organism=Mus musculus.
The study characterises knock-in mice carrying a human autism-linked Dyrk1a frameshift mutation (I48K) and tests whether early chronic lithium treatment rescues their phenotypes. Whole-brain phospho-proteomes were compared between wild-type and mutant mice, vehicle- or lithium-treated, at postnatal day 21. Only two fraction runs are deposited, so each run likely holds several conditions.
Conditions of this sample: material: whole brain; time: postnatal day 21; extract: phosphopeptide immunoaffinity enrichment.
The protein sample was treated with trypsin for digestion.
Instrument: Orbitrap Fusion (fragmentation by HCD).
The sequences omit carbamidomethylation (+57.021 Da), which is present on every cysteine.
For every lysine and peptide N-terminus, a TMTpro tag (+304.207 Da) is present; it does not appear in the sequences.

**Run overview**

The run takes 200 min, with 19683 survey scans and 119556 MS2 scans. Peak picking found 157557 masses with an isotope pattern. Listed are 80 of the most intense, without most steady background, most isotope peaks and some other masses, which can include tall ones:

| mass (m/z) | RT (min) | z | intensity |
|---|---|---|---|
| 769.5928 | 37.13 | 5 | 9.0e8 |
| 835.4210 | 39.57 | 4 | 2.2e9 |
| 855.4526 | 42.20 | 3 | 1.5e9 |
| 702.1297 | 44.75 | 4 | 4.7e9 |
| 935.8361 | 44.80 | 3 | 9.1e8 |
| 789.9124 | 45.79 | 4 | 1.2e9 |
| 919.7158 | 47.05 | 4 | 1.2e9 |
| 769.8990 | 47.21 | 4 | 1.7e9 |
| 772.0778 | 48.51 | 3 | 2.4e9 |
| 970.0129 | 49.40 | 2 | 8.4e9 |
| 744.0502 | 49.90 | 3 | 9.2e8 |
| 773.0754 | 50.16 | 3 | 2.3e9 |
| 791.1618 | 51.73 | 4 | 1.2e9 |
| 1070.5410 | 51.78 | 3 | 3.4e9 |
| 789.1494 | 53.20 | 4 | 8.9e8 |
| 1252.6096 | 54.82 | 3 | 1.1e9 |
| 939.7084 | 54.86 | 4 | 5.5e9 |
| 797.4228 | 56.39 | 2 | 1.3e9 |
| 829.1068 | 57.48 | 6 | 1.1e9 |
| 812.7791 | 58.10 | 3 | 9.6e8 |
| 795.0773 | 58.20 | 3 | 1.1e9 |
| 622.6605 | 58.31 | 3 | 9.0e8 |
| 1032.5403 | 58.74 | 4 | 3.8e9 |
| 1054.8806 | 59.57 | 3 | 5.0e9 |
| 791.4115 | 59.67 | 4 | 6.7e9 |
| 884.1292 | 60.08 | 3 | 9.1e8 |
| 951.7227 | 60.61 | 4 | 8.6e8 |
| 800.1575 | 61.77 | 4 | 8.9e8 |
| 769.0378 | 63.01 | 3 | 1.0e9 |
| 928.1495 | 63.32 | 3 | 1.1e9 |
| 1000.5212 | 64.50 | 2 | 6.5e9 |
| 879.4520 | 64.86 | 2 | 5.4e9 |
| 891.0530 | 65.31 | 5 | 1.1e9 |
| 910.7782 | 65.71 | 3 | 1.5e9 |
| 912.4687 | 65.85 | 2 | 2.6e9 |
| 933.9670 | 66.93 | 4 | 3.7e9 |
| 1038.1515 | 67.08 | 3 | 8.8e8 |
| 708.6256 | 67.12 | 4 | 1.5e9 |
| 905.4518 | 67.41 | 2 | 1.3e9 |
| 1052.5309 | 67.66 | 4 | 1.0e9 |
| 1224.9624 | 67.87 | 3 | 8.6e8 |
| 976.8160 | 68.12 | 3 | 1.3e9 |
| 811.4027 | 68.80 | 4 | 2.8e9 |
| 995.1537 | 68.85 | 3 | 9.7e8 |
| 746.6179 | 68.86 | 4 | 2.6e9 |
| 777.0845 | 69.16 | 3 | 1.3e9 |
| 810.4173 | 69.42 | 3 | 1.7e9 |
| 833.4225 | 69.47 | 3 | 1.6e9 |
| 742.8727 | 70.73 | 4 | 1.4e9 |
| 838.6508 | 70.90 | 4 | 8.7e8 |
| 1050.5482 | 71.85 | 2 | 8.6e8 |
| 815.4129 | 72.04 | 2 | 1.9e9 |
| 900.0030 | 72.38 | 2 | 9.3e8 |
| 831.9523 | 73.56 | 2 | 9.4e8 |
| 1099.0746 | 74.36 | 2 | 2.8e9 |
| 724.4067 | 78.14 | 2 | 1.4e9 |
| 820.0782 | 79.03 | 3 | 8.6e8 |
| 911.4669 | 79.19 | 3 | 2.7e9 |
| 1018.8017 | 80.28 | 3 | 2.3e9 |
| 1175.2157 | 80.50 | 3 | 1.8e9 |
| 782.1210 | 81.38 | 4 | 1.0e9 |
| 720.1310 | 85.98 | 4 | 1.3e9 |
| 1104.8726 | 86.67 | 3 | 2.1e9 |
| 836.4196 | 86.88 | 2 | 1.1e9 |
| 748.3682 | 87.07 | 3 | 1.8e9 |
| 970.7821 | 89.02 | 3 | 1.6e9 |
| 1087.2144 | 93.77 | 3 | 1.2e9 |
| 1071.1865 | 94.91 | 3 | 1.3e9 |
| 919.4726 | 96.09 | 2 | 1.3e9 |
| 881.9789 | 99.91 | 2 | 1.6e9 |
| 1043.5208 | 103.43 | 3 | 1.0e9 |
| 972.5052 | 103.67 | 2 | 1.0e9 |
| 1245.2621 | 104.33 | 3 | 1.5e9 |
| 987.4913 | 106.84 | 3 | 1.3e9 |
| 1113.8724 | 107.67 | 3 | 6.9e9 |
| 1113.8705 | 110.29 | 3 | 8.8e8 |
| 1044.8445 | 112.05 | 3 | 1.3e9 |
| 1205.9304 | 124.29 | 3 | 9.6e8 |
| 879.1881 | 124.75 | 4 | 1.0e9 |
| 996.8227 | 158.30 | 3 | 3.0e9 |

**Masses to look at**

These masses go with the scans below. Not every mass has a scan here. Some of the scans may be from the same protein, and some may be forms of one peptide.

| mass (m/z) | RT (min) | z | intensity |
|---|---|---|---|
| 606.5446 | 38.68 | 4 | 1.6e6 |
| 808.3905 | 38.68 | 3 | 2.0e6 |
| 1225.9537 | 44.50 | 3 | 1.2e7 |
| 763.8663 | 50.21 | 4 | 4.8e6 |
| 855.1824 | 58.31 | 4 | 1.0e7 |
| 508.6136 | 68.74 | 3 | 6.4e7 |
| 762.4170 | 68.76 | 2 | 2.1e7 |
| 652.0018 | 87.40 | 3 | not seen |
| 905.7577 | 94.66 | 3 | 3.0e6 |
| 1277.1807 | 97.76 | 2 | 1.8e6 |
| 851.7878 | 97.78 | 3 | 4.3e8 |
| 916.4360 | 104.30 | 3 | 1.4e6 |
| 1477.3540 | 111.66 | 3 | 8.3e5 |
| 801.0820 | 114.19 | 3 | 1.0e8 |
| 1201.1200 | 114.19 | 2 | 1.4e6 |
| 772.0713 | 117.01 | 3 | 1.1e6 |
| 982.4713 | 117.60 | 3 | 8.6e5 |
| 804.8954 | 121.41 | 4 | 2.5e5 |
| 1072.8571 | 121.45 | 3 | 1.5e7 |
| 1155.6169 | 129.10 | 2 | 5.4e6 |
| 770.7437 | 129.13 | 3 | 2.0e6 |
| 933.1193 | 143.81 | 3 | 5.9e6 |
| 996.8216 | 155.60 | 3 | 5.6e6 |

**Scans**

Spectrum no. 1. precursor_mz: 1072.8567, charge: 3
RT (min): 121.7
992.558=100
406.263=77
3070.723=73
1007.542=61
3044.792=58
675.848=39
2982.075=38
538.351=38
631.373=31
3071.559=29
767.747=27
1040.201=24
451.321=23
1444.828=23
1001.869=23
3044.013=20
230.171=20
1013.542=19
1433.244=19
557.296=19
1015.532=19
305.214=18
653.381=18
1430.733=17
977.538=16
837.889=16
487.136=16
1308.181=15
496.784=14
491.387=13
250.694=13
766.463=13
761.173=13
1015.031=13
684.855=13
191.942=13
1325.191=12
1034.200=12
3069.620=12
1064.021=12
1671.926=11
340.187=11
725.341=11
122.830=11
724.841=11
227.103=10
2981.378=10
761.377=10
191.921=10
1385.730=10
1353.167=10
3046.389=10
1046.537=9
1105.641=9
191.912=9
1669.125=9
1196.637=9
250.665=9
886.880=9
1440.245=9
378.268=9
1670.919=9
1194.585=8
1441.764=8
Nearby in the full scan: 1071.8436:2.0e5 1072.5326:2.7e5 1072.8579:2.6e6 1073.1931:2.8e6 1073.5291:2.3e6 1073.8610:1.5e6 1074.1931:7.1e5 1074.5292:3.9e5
Best hit: TPQPCS(+79.97)RPAS(+79.97)PEPELLPELDSK, 99%
Source protein: Kinesin-like protein KIF1A (Kif1a, P33173)
Annotated peaks: 305.214: cleaved tag, 340.187: internal PEL, 378.268: a1, 406.263: b1, 451.321: y1, 496.784: y6²⁺, 538.351: y2, 557.296: b7-H3PO4²⁺, 631.373: b3, 653.381: y3, 724.841: b10-H3PO4²⁺, 725.341: b10-H3PO4²⁺ 13C, 766.463: y4, 837.889: b12-H3PO4²⁺, 886.880: b12²⁺, 992.558: y6, 1040.201: precursor-H3PO4³⁺, 1064.021: b16-H3PO4²⁺, 1105.641: y7, 1444.828: y10, 1670.919: y12, 1671.926: y12 13C

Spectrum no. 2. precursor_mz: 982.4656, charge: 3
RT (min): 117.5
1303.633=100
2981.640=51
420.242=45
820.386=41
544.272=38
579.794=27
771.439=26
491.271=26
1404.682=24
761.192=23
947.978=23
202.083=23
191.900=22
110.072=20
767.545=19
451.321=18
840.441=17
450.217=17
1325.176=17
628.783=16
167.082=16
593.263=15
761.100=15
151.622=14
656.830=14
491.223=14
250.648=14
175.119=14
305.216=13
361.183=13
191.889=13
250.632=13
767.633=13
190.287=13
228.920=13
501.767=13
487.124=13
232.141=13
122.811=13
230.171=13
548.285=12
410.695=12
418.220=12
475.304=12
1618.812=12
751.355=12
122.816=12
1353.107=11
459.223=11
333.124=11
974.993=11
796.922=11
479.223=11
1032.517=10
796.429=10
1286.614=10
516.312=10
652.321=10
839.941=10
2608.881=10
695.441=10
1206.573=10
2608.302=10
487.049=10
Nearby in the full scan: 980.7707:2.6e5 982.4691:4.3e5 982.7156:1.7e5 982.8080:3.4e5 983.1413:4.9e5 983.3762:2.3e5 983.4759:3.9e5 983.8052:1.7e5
Best hit: DPSM(+15.99)S(+79.97)PLGAATLTPSSTCPSLIEGR, 95%
Source protein: Kinesin-like protein KIF1A (Kif1a, P33173)
Annotated peaks: 175.119: y1, 232.141: y2, 305.216: cleaved tag, 361.183: y3, 420.242: b1, 652.321: y12²⁺, 751.355: b4, 771.439: y7, 820.386: b5-H3PO4, 1032.517: y9, 1206.573: y11, 1286.614: y12-NH3, 1303.633: y12, 1404.682: y13, 1618.812: y15

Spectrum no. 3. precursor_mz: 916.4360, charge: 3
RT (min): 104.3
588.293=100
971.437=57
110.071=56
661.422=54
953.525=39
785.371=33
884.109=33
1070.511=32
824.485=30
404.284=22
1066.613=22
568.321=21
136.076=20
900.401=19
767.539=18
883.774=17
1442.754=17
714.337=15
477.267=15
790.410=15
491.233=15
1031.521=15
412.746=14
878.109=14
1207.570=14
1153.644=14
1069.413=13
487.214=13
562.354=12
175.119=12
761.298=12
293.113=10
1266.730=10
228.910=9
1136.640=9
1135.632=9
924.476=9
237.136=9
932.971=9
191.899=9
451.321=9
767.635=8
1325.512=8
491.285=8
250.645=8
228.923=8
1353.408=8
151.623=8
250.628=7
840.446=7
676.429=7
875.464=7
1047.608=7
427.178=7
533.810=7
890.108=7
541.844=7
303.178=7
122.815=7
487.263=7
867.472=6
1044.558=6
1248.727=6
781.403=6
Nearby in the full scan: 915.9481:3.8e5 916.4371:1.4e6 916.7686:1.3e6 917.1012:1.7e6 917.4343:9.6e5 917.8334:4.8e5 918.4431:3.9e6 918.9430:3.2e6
Best hit: VTGVYELSLCH(+15.99)VADAGS(+79.97)PGMQR, 99%
Source protein: Kinesin-like protein KIF1A (Kif1a, P33173)
Annotated peaks: 110.071: Imm-H, 136.076: Imm-Y, 175.119: y1, 293.113: internal YE, 303.178: y2, 404.284: b1, 427.178: internal LCH(+15.99), 562.354: b3, 588.293: y5, 661.422: b4, 714.337: y7-H3PO4, 781.403: b11-H2O²⁺, 785.371: y8-H3PO4, 790.410: b11²⁺, 824.485: b5, 875.464: b13²⁺, 883.774: precursor-H3PO4³⁺, 884.109: precursor-H3PO4³⁺ 13C, 900.401: y9-H3PO4, 932.971: b14²⁺, 953.525: b6, 971.437: y10-H3PO4, 1031.521: b17-H3PO4²⁺, 1066.613: b7, 1069.413: y10, 1070.511: y11-H3PO4, 1135.632: b8-H2O, 1136.640: b8-H2O 13C, 1153.644: b8, 1248.727: b9-H2O, 1266.730: b9

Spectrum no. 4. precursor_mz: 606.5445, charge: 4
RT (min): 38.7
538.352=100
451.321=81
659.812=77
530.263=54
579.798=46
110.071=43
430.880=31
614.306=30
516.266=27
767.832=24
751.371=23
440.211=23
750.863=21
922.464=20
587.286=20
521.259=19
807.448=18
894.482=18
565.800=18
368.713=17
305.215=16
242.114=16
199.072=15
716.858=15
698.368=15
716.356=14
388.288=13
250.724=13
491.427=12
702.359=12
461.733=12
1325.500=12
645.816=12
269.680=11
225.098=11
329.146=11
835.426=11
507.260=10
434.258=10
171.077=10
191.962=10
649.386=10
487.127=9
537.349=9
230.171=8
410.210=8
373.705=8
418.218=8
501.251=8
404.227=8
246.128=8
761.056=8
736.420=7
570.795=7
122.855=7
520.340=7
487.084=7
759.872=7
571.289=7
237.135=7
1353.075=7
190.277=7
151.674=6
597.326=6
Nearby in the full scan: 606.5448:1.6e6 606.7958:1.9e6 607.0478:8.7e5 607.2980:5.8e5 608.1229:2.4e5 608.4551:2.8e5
Best hit: EYTHSHVCISAS(+79.97)ESK, 98%
Source protein: Kinesin-like protein KIF1A (Kif1a, P33173)
Annotated peaks: 110.071: Imm-H, 225.098: internal HS, 237.135: internal HV, 269.680: y2²⁺, 305.215: cleaved tag, 368.713: y4-H3PO4²⁺, 404.227: y5-H3PO4²⁺, 418.218: b4²⁺, 434.258: b1, 440.211: b8³⁺, 451.321: y1, 461.733: b5²⁺, 520.340: y2-H2O, 521.259: b6-H2O²⁺, 530.263: b6²⁺, 538.352: y2, 570.795: b7-H2O²⁺, 579.798: b7²⁺, 597.326: b2, 649.386: y3-H2O, 659.812: b8²⁺, 698.368: b3, 716.356: b9²⁺, 716.858: b9²⁺ 13C, 736.420: y4-H3PO4, 750.863: b10-H2O²⁺, 751.371: b10-H2O²⁺ 13C, 759.872: b10²⁺, 807.448: y5-H3PO4, 835.426: b4, 894.482: y6-H3PO4, 922.464: b5

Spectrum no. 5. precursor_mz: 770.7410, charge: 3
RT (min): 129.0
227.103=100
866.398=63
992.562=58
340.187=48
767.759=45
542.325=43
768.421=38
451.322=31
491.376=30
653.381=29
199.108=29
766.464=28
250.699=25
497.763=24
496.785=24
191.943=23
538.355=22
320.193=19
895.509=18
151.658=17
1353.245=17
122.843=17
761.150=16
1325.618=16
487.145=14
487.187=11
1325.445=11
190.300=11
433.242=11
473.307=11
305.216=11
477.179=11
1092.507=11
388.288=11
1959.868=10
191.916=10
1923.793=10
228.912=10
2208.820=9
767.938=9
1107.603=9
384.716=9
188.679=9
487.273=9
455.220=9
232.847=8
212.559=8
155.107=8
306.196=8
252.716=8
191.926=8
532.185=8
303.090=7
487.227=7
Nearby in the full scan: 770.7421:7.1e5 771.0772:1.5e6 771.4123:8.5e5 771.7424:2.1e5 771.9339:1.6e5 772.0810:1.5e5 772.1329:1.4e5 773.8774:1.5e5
Against scan 1, this peptide measures about 906.35 Da lighter. The peaks in common include scan 1's y1, y2, y3, y4, y6 and y6²⁺.
Best hit: PAS(+79.97)PEPELLPELDSK, 99%
Source protein: Kinesin-like protein KIF1A (Kif1a, P33173)
Annotated peaks: 305.216: cleaved tag, 340.187: internal PEL, 451.322: y1, 473.307: b2, 496.785: y6²⁺, 538.355: y2, 542.325: b3-H3PO4, 653.381: y3, 766.464: y4, 768.421: b5-H3PO4, 866.398: b5, 895.509: y5, 992.562: y6, 1092.507: b7, 1107.603: b8-H3PO4

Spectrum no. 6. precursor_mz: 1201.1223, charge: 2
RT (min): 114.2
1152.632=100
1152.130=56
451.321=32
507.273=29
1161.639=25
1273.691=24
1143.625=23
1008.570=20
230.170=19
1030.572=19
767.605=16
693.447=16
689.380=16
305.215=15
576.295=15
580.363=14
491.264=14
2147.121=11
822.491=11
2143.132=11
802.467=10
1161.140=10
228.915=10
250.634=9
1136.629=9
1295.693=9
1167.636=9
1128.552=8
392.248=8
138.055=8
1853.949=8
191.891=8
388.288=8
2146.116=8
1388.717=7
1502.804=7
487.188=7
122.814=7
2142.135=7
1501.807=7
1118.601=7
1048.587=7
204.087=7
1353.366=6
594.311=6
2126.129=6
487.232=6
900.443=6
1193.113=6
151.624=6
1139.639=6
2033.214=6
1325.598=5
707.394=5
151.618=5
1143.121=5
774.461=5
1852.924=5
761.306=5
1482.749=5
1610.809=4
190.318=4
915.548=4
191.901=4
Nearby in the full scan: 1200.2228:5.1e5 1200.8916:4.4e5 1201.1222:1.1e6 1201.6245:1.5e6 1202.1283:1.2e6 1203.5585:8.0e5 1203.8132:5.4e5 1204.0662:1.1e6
Best hit: SDS(+79.97)LILDHQWELEK, 99%
Source protein: Kinesin-like protein KIF1A (Kif1a, P33173)
Annotated peaks: 305.215: cleaved tag, 392.248: b1, 451.321: y1, 507.273: b2, 576.295: b3-H3PO4, 580.363: y2, 689.380: b4-H3PO4, 693.447: y3, 802.467: b5-H3PO4, 822.491: y4, 900.443: b5, 915.548: b6-H3PO4, 1008.570: y5, 1030.572: b7-H3PO4, 1128.552: b7, 1136.629: y6, 1152.130: precursor-H3PO4²⁺, 1152.632: precursor-H3PO4²⁺ 13C, 1167.636: b8-H3PO4, 1273.691: y7, 1295.693: b9-H3PO4, 1388.717: y8, 1501.807: y9, 1502.804: y9 13C, 1610.809: b11-H3PO4

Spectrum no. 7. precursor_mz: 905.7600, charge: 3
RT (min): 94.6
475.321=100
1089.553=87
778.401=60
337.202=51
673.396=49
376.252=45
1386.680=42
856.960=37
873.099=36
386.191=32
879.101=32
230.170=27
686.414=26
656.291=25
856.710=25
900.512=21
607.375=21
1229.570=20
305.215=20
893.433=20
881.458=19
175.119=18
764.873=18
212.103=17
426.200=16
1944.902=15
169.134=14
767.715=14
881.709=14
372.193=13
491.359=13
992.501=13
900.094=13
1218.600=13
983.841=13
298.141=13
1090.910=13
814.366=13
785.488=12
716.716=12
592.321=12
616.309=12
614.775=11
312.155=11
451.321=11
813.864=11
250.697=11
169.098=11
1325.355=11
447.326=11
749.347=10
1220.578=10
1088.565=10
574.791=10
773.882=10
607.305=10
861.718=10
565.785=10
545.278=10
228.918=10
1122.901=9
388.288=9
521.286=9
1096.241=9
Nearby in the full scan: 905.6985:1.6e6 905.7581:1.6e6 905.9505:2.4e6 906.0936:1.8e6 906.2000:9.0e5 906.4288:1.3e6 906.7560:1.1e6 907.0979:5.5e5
Best hit: ERT(+79.97)PCAETPAEPVDWAFAQR, 99%
Source protein: Kinesin-like protein KIF1A (Kif1a, P33173)
Annotated peaks: 169.098: internal PA, 175.119: y1, 298.141: internal PAE, 305.215: cleaved tag, 312.155: internal PVD, 337.202: b3-H3PO4²⁺, 386.191: b3²⁺, 426.200: b4-NH3²⁺, 521.286: y4, 545.278: y9²⁺, 565.785: b7-H3PO4²⁺, 592.321: y5, 614.775: b7²⁺, 616.309: b8-H3PO4²⁺, 656.291: b8-H2O²⁺, 673.396: b3-H3PO4, 749.347: b10²⁺, 764.873: b11-H3PO4²⁺, 778.401: y6, 813.864: b11²⁺, 814.366: b11²⁺ 13C, 873.099: precursor-H3PO4³⁺, 893.433: y7, 900.094: precursor-NH3³⁺, 992.501: y8, 1089.553: y9, 1218.600: y10, 1386.680: y12, 1944.902: y17

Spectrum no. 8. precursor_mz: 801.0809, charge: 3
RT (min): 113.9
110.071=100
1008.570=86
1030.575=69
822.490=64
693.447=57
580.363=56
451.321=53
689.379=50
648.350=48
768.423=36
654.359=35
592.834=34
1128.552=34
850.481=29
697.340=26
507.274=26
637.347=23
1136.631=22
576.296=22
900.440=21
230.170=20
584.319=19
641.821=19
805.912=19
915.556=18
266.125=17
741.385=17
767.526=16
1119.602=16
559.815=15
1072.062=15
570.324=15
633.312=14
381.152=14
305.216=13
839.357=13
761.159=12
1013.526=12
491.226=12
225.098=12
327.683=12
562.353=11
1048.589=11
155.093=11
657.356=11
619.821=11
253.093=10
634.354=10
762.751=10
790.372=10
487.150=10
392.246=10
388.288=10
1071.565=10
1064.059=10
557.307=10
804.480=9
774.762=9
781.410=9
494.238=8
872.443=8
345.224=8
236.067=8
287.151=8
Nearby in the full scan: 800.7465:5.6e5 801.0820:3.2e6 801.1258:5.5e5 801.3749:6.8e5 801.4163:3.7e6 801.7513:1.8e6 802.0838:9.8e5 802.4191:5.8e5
The same neutral mass as scan 6, in a different charge state and at about the same time. The peaks in common include that scan's b5, b7, y1, y2, y3, y4, y5 and y6.
Best hit: SDS(+79.97)LILDHQWELEK, 99%
Source protein: Kinesin-like protein KIF1A (Kif1a, P33173)
Annotated peaks: 110.071: Imm-H, 225.098: internal DH-CO, 253.093: internal DH, 266.125: internal HQ, 305.216: cleaved tag, 381.152: internal DHQ, 392.246: b1, 451.321: y1, 494.238: internal LDHQ, 507.274: b2, 559.815: y6-H2O²⁺, 562.353: y2-H2O, 576.296: b3-H3PO4, 580.363: y2, 584.319: b8-H3PO4²⁺, 633.312: b8²⁺, 637.347: y7²⁺, 648.350: b9-H3PO4²⁺, 689.379: b4-H3PO4, 693.447: y3, 697.340: b9²⁺, 741.385: b10-H3PO4²⁺, 768.423: precursor-H3PO4³⁺, 790.372: b10²⁺, 804.480: y4-H2O, 805.912: b11-H3PO4²⁺, 822.490: y4, 872.443: a5, 900.440: b5, 915.556: b6-H3PO4, 1008.570: y5, 1013.526: b6, 1030.575: b7-H3PO4, 1119.602: y6-NH3, 1128.552: b7, 1136.631: y6

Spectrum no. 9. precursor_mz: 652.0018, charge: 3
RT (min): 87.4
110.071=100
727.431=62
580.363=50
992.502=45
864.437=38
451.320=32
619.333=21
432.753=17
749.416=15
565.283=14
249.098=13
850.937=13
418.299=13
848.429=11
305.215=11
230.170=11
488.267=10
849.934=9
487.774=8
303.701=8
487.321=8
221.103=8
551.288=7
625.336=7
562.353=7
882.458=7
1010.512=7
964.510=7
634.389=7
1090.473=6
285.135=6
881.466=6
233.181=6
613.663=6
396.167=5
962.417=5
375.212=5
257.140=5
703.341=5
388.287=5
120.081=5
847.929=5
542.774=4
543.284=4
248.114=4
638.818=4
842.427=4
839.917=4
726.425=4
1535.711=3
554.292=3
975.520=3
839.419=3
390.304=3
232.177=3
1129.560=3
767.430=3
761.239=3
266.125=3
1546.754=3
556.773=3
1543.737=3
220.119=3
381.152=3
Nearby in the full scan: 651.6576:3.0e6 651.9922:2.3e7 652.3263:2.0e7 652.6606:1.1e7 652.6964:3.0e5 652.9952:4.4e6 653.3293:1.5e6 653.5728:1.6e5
Best hit: IS(+79.97)FDDQHFEK, 90%
Source protein: Kinesin-like protein KIF1A (Kif1a, P33173)
Annotated peaks: 110.071: Imm-H, 120.081: Imm-F, 257.140: internal HF-CO, 266.125: internal QH, 285.135: internal HF, 305.215: cleaved tag, 381.152: internal DQH, 390.304: a1, 418.299: b1, 432.753: y4²⁺, 451.320: y1, 487.321: b2-H3PO4, 487.774: y5-H2O²⁺, 488.267: y5-NH3²⁺, 554.292: y6²⁺, 562.353: y2-H2O, 565.283: b7-H3PO4²⁺, 580.363: y2, 619.333: precursor-H3PO4³⁺, 634.389: b3-H3PO4, 638.818: b8-H3PO4²⁺, 703.341: b9-H3PO4²⁺, 727.431: y3, 749.416: b4-H3PO4, 864.437: b5-H3PO4, 962.417: b5, 975.520: y5-NH3, 992.502: b6-H3PO4, 1090.473: b6, 1129.560: b7-H3PO4

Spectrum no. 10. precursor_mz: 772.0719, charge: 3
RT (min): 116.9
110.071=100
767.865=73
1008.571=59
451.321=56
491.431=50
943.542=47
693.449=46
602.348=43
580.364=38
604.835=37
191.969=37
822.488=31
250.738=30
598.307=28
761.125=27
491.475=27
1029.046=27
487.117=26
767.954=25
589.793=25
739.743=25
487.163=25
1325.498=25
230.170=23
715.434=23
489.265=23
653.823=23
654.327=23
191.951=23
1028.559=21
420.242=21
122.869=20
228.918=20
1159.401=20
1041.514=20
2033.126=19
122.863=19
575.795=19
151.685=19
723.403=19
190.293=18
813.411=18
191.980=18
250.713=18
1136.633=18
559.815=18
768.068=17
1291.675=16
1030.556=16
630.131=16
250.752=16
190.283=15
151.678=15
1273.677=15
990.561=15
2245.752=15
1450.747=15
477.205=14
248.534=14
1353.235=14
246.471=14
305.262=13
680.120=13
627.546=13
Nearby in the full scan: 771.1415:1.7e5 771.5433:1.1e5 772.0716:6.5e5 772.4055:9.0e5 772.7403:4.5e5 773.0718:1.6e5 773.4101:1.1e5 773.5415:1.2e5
Against scan 8, the neutral mass is about 87.03 Da lighter. Recurring here: scan 8's y1, y2, y3, y4, y5 and y6. Shifted by that mass, divided by the ion's charge: scan 8's b2 to 420.242 (b1 here), b5 to 813.411 (b4 here), b7 to 1041.514 (b6 here), b8²⁺ to 589.793 (b7²⁺ here), b9²⁺ to 653.823 (b8²⁺ here).
Best hit: DS(+79.97)LILDHQWELEK, 99%
Source protein: Kinesin-like protein KIF1A (Kif1a, P33173)
Annotated peaks: 110.071: Imm-H, 420.242: b1, 451.321: y1, 489.265: b2-H3PO4, 559.815: y6-H2O²⁺, 580.364: y2, 589.793: b7²⁺, 602.348: b3-H3PO4, 604.835: b8-H3PO4²⁺, 653.823: b8²⁺, 654.327: b8²⁺ 13C, 693.449: y3, 715.434: b4-H3PO4, 813.411: b4, 822.488: y4, 943.542: b6-H3PO4, 990.561: y5-H2O, 1008.571: y5, 1041.514: b6, 1136.633: y6, 1273.677: y7

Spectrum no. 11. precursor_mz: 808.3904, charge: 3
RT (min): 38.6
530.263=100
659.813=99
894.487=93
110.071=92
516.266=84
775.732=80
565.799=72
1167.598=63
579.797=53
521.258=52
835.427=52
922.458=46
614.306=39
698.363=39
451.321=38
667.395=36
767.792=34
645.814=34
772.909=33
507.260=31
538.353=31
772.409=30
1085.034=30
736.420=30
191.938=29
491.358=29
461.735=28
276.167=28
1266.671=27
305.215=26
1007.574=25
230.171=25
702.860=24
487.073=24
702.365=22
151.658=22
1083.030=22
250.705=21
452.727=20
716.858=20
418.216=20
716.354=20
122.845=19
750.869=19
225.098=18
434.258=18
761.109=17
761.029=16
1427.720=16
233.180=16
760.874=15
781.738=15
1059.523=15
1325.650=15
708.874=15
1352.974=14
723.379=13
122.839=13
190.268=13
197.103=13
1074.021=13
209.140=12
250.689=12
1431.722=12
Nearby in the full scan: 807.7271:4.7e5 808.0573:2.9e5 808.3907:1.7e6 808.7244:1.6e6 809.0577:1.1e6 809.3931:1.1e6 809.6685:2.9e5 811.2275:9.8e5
Same neutral mass as scan 4, in a different charge state and at about the same time. Recurring here: that scan's b5, b5²⁺, b6²⁺, b7²⁺, b8²⁺, b9²⁺, y1 and y2.
Best hit: EYTHSHVCISAS(+79.97)ESK, 90%; EYTHSHVCIS(+79.97)ASESK, 10%
Source protein: Kinesin-like protein KIF1A (Kif1a, P33173)
Annotated peaks (first sequence): 110.071: Imm-H, 197.103: internal HS-CO, 225.098: internal HS, 305.215: cleaved tag, 418.216: b4²⁺, 434.258: b1, 451.321: y1, 452.727: b5-H2O²⁺, 461.735: b5²⁺, 521.258: b6-H2O²⁺, 530.263: b6²⁺, 538.353: y2, 579.797: b7²⁺, 659.813: b8²⁺, 667.395: y3, 698.363: b3, 702.365: y10-H3PO4²⁺, 702.860: y10-H3PO4²⁺ 13C, 716.354: b9²⁺, 716.858: b9²⁺ 13C, 736.420: y4-H3PO4, 750.869: b10-H2O²⁺, 775.732: precursor-H3PO4³⁺, 835.427: b4, 894.487: y6-H3PO4, 922.458: b5, 1007.574: y7-H3PO4, 1059.523: b6, 1167.598: y8-H3PO4, 1266.671: y9-H3PO4

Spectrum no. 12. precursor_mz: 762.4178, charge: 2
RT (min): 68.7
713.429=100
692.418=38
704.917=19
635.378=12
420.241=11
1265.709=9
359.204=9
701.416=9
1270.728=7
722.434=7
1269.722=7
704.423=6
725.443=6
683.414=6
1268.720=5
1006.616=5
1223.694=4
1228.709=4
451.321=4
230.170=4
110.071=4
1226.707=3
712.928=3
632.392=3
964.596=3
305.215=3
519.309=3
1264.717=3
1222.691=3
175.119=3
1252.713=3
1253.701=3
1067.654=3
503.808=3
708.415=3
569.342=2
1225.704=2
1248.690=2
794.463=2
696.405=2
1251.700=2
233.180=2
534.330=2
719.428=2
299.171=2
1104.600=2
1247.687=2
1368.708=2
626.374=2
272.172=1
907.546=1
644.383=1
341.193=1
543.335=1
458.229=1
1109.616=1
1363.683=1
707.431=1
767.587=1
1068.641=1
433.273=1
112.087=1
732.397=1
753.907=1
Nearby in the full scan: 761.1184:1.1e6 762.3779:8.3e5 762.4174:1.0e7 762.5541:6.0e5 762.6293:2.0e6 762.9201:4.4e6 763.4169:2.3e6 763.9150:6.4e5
Best hit: DVLS(+79.97)PLRPSR, 98%
Source protein: Kinesin-like protein KIF1A (Kif1a, P33173)
Annotated peaks: 112.087: Imm-R-NH3, 175.119: y1, 305.215: cleaved tag, 341.193: y3-H2O, 359.204: y3, 420.241: b1, 503.808: y9-H3PO4²⁺, 519.309: b2, 534.330: b7-H3PO4²⁺, 626.374: b9-H3PO4²⁺, 632.392: b3, 701.416: b4-H3PO4, 707.431: y6-H2O, 708.415: y6-NH3, 713.429: precursor-H3PO4²⁺, 725.443: y6, 753.907: precursor-NH3²⁺, 794.463: y7-H3PO4, 907.546: y8-H3PO4, 1006.616: y9-H3PO4, 1067.654: b7-H3PO4, 1104.600: y9

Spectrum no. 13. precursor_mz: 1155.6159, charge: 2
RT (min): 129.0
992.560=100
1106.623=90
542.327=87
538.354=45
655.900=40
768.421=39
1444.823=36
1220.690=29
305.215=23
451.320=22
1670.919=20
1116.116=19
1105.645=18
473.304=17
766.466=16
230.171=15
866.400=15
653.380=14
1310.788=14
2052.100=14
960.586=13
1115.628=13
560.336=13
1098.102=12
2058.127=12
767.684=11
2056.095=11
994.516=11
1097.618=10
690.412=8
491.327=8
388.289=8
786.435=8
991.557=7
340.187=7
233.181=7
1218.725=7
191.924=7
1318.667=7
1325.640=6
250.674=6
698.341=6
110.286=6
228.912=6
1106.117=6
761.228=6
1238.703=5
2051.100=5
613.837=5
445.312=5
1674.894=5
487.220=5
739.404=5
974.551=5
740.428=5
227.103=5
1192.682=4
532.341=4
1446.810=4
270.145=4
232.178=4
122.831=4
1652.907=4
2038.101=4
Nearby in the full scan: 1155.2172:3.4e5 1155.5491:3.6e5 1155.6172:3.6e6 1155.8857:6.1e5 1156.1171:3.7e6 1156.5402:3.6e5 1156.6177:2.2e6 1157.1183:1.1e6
The same neutral mass as scan 5, in a different charge state and at about the same time. Shared peaks include scan 5's b2, b5, y1, y2, y3, y4 and y6.
Best hit: PAS(+79.97)PEPELLPELDSK, 99%
Source protein: Kinesin-like protein KIF1A (Kif1a, P33173)
Annotated peaks: 227.103: internal PE, 305.215: cleaved tag, 340.187: internal PEL, 445.312: a2, 451.320: y1, 473.304: b2, 538.354: y2, 542.327: b3-H3PO4, 653.380: y3, 766.466: y4, 768.421: b5-H3PO4, 866.400: b5, 974.551: y6-H2O, 992.560: y6, 994.516: b7-H3PO4, 1105.645: y7, 1106.623: precursor-H3PO4²⁺, 1218.725: y8, 1220.690: b9-H3PO4, 1318.667: b9, 1444.823: y10, 1652.907: y12-H2O, 1670.919: y12, 1674.894: b13-H3PO4

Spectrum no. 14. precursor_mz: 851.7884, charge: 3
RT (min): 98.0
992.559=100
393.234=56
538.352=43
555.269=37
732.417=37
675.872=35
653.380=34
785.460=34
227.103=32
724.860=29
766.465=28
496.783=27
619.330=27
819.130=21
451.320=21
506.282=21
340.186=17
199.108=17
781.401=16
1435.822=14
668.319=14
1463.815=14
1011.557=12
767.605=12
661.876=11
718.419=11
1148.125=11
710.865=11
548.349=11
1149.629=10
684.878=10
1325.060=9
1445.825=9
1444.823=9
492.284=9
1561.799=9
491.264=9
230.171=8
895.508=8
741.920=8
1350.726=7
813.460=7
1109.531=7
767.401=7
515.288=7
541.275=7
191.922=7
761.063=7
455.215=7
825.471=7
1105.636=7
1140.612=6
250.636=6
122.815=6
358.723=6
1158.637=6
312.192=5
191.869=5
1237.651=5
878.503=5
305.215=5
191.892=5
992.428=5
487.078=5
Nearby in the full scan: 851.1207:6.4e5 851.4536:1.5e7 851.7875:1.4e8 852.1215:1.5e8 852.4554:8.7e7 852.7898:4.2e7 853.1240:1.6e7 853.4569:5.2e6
Relative to scan 13, the neutral mass is about 243.13 Da heavier. The peaks in common include that scan's y1, y2, y3, y4, y6, y7 and y10. Shifted by that mass: that scan's b5 to 1109.531 (b7 here), b9 to 1561.799 (b11 here).
Best hit: SRPAS(+79.97)PEPELLPELDSK, 99%
Source protein: Kinesin-like protein KIF1A (Kif1a, P33173)
Annotated peaks: 199.108: internal PE-CO, 227.103: internal PE, 305.215: cleaved tag, 340.186: internal PEL, 358.723: b4²⁺, 393.234: b5-H3PO4²⁺, 451.320: y1, 455.215: internal PELD, 496.783: y6²⁺, 506.282: b7-H3PO4²⁺, 538.352: y2, 548.349: b2, 555.269: b7²⁺, 619.330: b9-H3PO4²⁺, 653.380: y3, 668.319: b9²⁺, 675.872: b10-H3PO4²⁺, 724.860: b10²⁺, 732.417: b11-H3PO4²⁺, 766.465: y4, 781.401: b11²⁺, 785.460: b5-H3PO4, 819.130: precursor-H3PO4³⁺, 895.508: y5, 992.559: y6, 1011.557: b7-H3PO4, 1105.636: y7, 1109.531: b7, 1237.651: b9-H3PO4, 1350.726: b10-H3PO4, 1444.823: y10, 1445.825: y10 13C, 1463.815: b11-H3PO4, 1561.799: b11

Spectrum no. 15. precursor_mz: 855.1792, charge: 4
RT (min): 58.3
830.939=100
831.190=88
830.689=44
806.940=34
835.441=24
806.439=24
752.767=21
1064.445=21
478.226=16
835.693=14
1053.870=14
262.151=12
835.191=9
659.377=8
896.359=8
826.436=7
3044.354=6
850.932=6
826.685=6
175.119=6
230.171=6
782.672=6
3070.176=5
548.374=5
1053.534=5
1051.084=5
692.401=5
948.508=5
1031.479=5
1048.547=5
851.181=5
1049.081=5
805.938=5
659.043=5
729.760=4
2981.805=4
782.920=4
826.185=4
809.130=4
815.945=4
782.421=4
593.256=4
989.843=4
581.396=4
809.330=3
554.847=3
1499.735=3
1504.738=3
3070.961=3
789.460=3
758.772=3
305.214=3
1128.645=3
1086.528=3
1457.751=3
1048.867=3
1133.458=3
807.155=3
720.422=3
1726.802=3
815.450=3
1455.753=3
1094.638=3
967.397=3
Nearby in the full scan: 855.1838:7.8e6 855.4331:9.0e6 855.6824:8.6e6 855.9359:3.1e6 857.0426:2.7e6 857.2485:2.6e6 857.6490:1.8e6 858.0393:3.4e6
Best hit: EKLETTQRPGPEVLS(+79.97)PASSEDSESR, 75%; EKLET(+79.97)TQRPGPEVLSPASSEDSESR, 10%; EKLETT(+79.97)QRPGPEVLSPASSEDSESR, 5%
Source protein: Kinesin-like protein KIF1A (Kif1a, P33173)
Annotated peaks (first sequence): 175.119: y1, 262.151: y2, 305.214: cleaved tag, 478.226: y4, 554.847: b4²⁺, 593.256: y5, 659.043: b12³⁺, 659.377: b12³⁺ 13C, 729.760: b14³⁺, 789.460: b8-NH3²⁺, 809.330: y7, 830.689: precursor-H3PO4⁴⁺, 830.939: precursor-H3PO4⁴⁺ 13C, 831.190: precursor-H3PO4⁴⁺ 13C2, 850.932: precursor-NH3⁴⁺, 851.181: precursor-NH3⁴⁺ 13C, 896.359: y8, 967.397: y9, 1064.445: y10, 1128.645: b15-H3PO4²⁺

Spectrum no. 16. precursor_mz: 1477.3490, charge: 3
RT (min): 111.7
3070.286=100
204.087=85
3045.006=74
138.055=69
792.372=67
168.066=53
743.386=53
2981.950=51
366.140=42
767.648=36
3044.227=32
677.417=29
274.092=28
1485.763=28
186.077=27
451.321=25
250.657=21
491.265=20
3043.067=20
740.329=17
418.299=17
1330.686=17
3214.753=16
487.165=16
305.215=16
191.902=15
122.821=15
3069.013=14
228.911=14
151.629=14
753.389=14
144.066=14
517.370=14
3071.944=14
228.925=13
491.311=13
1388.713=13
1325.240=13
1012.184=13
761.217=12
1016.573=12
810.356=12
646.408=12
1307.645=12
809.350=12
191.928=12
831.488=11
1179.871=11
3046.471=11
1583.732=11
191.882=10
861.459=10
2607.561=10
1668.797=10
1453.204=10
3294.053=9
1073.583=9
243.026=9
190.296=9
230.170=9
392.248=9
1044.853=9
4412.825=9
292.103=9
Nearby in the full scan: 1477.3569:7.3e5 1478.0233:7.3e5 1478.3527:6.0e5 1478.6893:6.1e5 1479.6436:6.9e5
Best hit: IVEGQGQGADAGPSADEVNNNTCSAVPPEGLMDS(+79.97)PEK via the M+1 peak, 35%; IVEGQGQGADAGPSADEVN(+0.98)NNTCSAVPPEGLMDS(+79.97)PEK, 20%; IVEGQGQGADAGPSADEVNNN(+0.98)TCSAVPPEGLMDS(+79.97)PEK, 20%; IVEGQGQGADAGPSADEVNN(+0.98)NTCSAVPPEGLMDS(+79.97)PEK, 15%
Source protein: Kinesin-like protein KIF1A (Kif1a, P33173)
Annotated peaks (first sequence): 305.215: cleaved tag, 418.299: b1, 451.321: y1, 517.370: b2, 646.408: b3, 677.417: y3, 743.386: y11-H3PO4²⁺, 792.372: y11²⁺, 831.488: b5, 861.459: y5-H3PO4, 1016.573: b7, 1073.583: b8, 1330.686: b11, 1388.713: y10-H3PO4, 1485.763: y11-H3PO4, 1583.732: y11

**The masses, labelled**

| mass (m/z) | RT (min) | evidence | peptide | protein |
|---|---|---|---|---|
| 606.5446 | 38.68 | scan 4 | EYTHSHVCISAS(+79.97)ESK | Kif1a |
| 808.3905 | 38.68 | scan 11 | EYTHSHVCISAS(+79.97)ESK (site uncertain) | Kif1a |
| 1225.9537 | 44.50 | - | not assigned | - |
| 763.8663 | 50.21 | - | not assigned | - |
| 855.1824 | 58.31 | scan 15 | EKLETTQRPGPEVLS(+79.97)PASSEDSESR (site uncertain) | Kif1a |
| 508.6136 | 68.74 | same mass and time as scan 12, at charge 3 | DVLS(+79.97)PLRPSR | Kif1a |
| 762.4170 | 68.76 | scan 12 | DVLS(+79.97)PLRPSR | Kif1a |
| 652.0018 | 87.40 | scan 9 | IS(+79.97)FDDQHFEK | Kif1a |
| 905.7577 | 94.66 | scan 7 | ERT(+79.97)PCAETPAEPVDWAFAQR | Kif1a |
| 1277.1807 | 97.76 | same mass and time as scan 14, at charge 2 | SRPAS(+79.97)PEPELLPELDSK | Kif1a |
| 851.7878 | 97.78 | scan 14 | SRPAS(+79.97)PEPELLPELDSK | Kif1a |
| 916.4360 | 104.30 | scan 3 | VTGVYELSLCH(+15.99)VADAGS(+79.97)PGMQR | Kif1a |
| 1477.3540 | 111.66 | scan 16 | IVEGQGQGADAGPSADEVNNNTCSAVPPEGLMDS(+79.97)PEK via the M+1 peak (uncertain) | Kif1a |
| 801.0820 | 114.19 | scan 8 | SDS(+79.97)LILDHQWELEK | Kif1a |
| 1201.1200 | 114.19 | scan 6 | SDS(+79.97)LILDHQWELEK | Kif1a |
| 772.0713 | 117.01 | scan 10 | DS(+79.97)LILDHQWELEK | Kif1a |
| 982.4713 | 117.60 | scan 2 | DPSM(+15.99)S(+79.97)PLGAATLTPSSTCPSLIEGR | Kif1a |
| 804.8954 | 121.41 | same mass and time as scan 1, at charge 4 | TPQPCS(+79.97)RPAS(+79.97)PEPELLPELDSK | Kif1a |
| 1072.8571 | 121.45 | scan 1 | TPQPCS(+79.97)RPAS(+79.97)PEPELLPELDSK | Kif1a |
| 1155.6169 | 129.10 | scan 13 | PAS(+79.97)PEPELLPELDSK | Kif1a |
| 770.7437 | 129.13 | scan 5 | PAS(+79.97)PEPELLPELDSK | Kif1a |
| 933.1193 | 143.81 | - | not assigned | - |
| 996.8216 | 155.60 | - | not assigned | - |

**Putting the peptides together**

- Scans 1, 2, 3, 4, 5, 6, 7, 8, 9, 10, 11, 12, 13, 14, 15 and 16: 13 peptides of Kinesin-like protein KIF1A (Kif1a, P33173). These scans cover residues 605-624, 911-920, 943-979, 1090-1099, 1326-1347, 1373-1386, 1404-1428, 1471-1485, 1496-1520 and 1528-1549 of its 1695 residues.